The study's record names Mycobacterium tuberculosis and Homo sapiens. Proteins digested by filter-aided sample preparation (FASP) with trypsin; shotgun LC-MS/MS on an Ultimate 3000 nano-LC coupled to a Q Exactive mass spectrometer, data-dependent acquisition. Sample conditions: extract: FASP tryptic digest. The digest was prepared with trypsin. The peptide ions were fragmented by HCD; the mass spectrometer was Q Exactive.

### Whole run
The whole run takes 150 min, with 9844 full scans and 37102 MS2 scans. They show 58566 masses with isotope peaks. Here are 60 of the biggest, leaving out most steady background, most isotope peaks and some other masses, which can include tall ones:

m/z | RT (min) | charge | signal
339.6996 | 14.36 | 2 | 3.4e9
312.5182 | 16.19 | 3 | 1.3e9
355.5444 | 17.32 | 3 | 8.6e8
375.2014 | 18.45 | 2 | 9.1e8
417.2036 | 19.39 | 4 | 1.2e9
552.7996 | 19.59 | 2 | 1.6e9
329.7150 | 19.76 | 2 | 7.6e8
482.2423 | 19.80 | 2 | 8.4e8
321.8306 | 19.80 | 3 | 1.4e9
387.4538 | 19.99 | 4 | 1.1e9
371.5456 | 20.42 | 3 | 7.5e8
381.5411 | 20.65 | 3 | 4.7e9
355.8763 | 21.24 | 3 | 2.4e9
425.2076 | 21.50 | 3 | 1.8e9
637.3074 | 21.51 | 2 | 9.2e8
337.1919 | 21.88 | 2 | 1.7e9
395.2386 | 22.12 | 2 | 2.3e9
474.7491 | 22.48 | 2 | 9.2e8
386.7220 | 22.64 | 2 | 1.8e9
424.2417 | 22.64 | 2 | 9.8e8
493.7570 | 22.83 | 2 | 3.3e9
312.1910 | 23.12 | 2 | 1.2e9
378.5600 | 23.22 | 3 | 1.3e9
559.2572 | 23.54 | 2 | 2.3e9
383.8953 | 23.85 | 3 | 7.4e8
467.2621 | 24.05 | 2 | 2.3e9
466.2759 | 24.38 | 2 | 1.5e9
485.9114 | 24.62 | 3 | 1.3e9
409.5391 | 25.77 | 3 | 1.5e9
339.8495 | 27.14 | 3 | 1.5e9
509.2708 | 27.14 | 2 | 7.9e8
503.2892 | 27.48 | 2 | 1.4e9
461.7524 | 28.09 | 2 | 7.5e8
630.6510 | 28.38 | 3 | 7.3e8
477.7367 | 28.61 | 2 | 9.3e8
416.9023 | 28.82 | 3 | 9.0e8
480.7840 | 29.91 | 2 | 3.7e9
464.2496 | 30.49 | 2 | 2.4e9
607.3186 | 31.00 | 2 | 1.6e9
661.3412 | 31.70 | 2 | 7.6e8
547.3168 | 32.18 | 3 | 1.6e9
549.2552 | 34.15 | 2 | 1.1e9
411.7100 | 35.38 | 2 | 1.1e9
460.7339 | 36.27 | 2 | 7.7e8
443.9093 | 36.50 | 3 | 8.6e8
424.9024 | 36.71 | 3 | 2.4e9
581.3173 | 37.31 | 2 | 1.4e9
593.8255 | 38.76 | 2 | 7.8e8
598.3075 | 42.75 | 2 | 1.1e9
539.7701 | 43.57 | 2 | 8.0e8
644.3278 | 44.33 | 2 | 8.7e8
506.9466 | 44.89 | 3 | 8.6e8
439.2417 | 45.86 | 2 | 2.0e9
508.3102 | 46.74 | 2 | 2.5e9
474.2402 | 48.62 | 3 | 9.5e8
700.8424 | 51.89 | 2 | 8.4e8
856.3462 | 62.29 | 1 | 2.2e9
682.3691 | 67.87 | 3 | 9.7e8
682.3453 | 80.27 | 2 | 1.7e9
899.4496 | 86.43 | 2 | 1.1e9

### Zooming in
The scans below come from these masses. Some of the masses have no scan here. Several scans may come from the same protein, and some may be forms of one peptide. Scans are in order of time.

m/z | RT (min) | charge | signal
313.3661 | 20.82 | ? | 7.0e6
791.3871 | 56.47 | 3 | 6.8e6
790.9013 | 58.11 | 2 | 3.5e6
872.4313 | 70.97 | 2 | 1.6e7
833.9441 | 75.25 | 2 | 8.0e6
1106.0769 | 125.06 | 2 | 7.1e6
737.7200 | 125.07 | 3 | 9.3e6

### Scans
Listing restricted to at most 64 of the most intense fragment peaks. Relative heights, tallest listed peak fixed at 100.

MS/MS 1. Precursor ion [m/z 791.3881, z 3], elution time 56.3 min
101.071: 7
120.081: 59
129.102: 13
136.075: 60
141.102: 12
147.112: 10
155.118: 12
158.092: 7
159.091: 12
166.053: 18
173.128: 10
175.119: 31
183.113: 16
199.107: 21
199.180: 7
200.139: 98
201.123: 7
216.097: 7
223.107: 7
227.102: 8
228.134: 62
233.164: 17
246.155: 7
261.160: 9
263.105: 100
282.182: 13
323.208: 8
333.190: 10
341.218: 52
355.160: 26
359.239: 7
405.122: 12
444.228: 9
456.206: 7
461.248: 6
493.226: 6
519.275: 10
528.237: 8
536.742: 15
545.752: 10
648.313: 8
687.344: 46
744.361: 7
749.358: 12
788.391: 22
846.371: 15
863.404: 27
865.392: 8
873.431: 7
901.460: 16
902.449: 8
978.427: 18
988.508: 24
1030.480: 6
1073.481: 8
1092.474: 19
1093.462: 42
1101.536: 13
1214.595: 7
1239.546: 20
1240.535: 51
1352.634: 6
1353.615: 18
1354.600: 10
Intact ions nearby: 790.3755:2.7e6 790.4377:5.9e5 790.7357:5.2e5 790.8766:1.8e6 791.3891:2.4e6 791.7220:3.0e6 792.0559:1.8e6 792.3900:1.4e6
First choice: QSNNK[Carbamidomethyl]YAASSYLSLTPEQWK - 25% / [Carbamidomethyl]-QSNNKYAASSYLSLTPEQWK - 10%
Protein: Immunoglobulin lambda-1 light chain (P0DOX8) (or a close relative), if the peptide is right
Annotated peaks under the best match: immonium Y 136.08, y_5 687.34, b_7 863.40, internal PEQ 355.16, y_8 988.51, y_6 788.39, b_7-NH3 846.37, y_1-H2O 129.10, immonium W 159.09, y_1 147.11, b_10-H2O²⁺ 545.75, y_2 333.19, y_3-NH3 444.23, internal TPEQ 456.21, a_1 101.07, b_2 216.10, y_3 461.25

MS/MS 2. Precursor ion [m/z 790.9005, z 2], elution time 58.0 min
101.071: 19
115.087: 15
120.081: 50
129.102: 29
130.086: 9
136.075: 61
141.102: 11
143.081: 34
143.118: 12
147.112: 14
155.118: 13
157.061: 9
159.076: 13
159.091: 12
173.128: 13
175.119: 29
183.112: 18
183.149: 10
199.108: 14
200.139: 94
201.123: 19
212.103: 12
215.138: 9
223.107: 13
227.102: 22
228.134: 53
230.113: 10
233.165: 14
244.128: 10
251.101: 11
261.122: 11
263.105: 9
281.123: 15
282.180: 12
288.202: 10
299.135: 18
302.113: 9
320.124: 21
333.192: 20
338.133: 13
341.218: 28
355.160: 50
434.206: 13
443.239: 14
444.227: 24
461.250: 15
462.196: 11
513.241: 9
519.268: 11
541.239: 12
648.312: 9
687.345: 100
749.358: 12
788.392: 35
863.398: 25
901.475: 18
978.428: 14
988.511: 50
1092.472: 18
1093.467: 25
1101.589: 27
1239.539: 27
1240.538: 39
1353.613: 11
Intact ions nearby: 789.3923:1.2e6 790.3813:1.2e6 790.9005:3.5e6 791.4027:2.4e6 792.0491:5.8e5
First choice: AASSYLSLTPEQWK - 99%
Protein: Immunoglobulin lambda-1 light chain (P0DOX8) (or a close relative)
Annotated peaks: y_5 687.35, immonium Y 136.08, internal PEQ 355.16, y_8 988.51, y_6 788.39, b_2 143.08, y_1-H2O 129.10, y_9 1101.59, y_3-NH3 444.23, internal SSY-H2O 320.12, y_2 333.19, immonium Q 101.07, b_4-H2O 299.14, y_7 901.48, a_2 115.09, y_3 461.25, y_1 147.11, y_3-H2O 443.24, internal SSY 338.13, immonium W 159.09, b_3-H2O 212.10, internal PEQW 541.24, b_5-H2O 462.20, b_3 230.11, y_1-NH3 130.09

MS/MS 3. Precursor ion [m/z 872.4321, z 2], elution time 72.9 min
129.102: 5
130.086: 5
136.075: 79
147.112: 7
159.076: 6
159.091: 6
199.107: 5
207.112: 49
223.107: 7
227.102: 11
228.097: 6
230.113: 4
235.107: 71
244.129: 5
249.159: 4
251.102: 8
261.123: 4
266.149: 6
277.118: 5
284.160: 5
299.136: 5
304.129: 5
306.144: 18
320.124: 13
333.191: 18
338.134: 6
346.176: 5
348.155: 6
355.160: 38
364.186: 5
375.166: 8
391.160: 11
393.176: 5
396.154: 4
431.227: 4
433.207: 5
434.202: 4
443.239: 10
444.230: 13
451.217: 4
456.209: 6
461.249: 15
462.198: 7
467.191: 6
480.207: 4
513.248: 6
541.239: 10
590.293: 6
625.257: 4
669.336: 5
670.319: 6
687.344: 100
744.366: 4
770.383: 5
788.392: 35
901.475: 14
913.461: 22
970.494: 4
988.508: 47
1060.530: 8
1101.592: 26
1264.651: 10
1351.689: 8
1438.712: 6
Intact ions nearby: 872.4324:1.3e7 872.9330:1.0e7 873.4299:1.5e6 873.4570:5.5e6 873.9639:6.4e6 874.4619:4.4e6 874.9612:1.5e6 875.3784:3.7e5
Against scan 2, the neutral mass is about 163.06 Da heavier. Shared peaks include that scan's y_1, y_2, y_3, y_5, y_6, y_7, y_8 and y_9. Shifted by that mass: that scan's b_2 to 306.14 (b_3 here), b_3 to 393.18 (b_4 here).
First choice: YAASSYLSLTPEQWK - 99%
Protein: Immunoglobulin lambda-1 light chain (P0DOX8) (or a close relative)
Annotated peaks: y_5 687.34, immonium Y 136.08, b_2 235.11, a_2 207.11, y_8 988.51, internal PEQ 355.16, y_6 788.39, y_9 1101.59, y_2 333.19, b_3 306.14, y_3 461.25, y_7 901.48, internal SSY-H2O 320.12, internal PE 227.10, y_3-H2O 443.24, y_10 1264.65, internal PEQW 541.24, b_4-H2O 375.17, y_11 1351.69, internal SY 251.10, b_5-H2O 462.20, internal SY-CO 223.11, y_1 147.11, internal TPEQ 456.21, internal SSY 338.13, y_12 1438.71, y_5-NH3 670.32, internal AS 159.08, immonium W 159.09, y_4 590.29, internal SYL-H2O 346.18, b_4 393.18, internal SYL 364.19, y_1-H2O 129.10, y_5-H2O 669.34, internal TP 199.11, y_1-NH3 130.09, y_6-H2O 770.38, b_6-H2O 625.26, internal AAS 230.11, b_5 480.21, internal SSYL 451.22, y_8-H2O 970.49

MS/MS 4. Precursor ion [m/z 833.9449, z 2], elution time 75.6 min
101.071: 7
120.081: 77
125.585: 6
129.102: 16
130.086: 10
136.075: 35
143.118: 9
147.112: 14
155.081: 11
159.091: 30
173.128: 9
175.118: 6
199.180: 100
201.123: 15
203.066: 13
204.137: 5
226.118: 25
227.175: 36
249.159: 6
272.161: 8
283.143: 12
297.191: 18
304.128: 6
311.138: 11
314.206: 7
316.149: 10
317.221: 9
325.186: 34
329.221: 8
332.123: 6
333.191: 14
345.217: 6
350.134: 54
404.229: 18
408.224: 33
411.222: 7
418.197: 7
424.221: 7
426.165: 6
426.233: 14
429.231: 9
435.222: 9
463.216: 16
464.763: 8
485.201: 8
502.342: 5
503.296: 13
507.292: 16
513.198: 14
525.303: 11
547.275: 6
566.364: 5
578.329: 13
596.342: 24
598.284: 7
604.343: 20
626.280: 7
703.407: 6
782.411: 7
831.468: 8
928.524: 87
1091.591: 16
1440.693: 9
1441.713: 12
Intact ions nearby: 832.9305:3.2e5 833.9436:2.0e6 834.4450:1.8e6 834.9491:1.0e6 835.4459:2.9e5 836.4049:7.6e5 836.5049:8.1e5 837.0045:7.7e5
First choice: LISDFYPGAVTVAWK - 99%
Protein: Immunoglobulin lambda-1 light chain (P0DOX8) (or a close relative)
Annotated peaks: a_2 199.18, y_9 928.52, immonium F 120.08, internal SDF 350.13, b_2 227.18, immonium Y 136.08, internal PGAV 325.19, immonium W 159.09, internal PGA 226.12, y_5 604.34, y_3 404.23, y_10 1091.59, internal ISDF 463.22, y_1-H2O 129.10, internal IS 201.12, y_2 333.19, y_1 147.11, internal PGAVT 426.23, internal SDFY 513.20, internal SD 203.07, y_4 503.30, internal FY-CO 283.14, internal FY 311.14, internal PGAVTV 525.30, internal PG 155.08, internal ISD 316.15, y_1-NH3 130.09, b_4 429.23, internal IS-CO 173.13, y_13 1440.69, internal AVT 272.16, y_8 831.47, y_9²⁺ 464.76, b_3 314.21, b_4-H2O 411.22, internal DFY 426.17, y_6 703.41, internal SDF-H2O 332.12

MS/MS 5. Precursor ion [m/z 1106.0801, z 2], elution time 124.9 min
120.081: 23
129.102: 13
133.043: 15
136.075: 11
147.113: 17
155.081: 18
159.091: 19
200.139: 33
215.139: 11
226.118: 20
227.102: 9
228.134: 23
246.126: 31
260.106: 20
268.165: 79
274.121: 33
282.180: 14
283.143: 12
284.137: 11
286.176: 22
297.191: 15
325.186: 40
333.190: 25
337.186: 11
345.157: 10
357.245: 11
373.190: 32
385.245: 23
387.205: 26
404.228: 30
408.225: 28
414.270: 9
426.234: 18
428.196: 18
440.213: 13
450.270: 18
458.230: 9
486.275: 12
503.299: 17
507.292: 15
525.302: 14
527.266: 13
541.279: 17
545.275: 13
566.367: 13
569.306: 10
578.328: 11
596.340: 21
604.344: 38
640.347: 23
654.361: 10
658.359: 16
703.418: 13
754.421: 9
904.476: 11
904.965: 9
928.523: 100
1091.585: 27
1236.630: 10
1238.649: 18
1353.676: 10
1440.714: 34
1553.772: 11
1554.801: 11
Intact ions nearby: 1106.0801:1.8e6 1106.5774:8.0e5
Relative to scan 4, the neutral mass is about 544.27 Da heavier. Recurring here: scan 4's y_2, y_3, y_4, y_5, y_6, y_9, y_10 and y_13.
First choice: ATLVC[Carbamidomethyl]LISDFYPGAVTVAWK - 99%
Protein: Immunoglobulin lambda-1 light chain (P0DOX8) (or a close relative)
Annotated peaks: y_9 928.52, b_3-H2O 268.17, internal PGAV 325.19, y_5 604.34, y_13 1440.71, internal C[Carbamidomethyl]L 274.12, internal LVC[Carbamidomethyl] 373.19, internal C[Carbamidomethyl]L-CO 246.13, y_3 404.23, y_10 1091.59, y_3-NH3 387.21, y_2 333.19, internal GAV 228.13, b_4 385.25, immonium F 120.08, b_6-H2O 640.35, b_3 286.18, internal PGA 226.12, internal VC[Carbamidomethyl] 260.11, immonium W 159.09, y_11 1238.65, internal PGAVT 426.23, b_2-H2O 155.08, y_1 147.11, y_4 503.30, b_6 658.36, immonium C(cam) 133.04, internal PGAVTV 525.30, b_5 545.28, y_1-H2O 129.10, b_5-H2O 527.27, y_6 703.42, y_4-NH3 486.28, internal TL 215.14, immonium Y 136.08, y_12 1353.68

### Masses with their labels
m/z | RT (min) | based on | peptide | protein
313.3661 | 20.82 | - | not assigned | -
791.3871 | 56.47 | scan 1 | QSNNK[Carbamidomethyl]YAASSYLSLTPEQWK (only a guess) | Immunoglobulin lambda-1 light chain (P0DOX8) (or a close relative), if the peptide is right
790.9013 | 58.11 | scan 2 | AASSYLSLTPEQWK | Immunoglobulin lambda-1 light chain (P0DOX8) (or a close relative)
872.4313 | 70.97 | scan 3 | YAASSYLSLTPEQWK | Immunoglobulin lambda-1 light chain (P0DOX8) (or a close relative)
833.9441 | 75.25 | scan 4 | LISDFYPGAVTVAWK | Immunoglobulin lambda-1 light chain (P0DOX8) (or a close relative)
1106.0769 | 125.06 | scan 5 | ATLVC[Carbamidomethyl]LISDFYPGAVTVAWK | Immunoglobulin lambda-1 light chain (P0DOX8) (or a close relative)
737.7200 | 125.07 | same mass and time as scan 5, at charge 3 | ATLVC[Carbamidomethyl]LISDFYPGAVTVAWK | Immunoglobulin lambda-1 light chain (P0DOX8) (or a close relative)

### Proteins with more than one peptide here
- Scans 2, 3, 4 and 5: 4 peptides of Immunoglobulin lambda-1 light chain (P0DOX8). These scans cover residues 134-153 and 176-190 of its 216 residues. Each could also come from a close relative. Scan 1 may belong here too.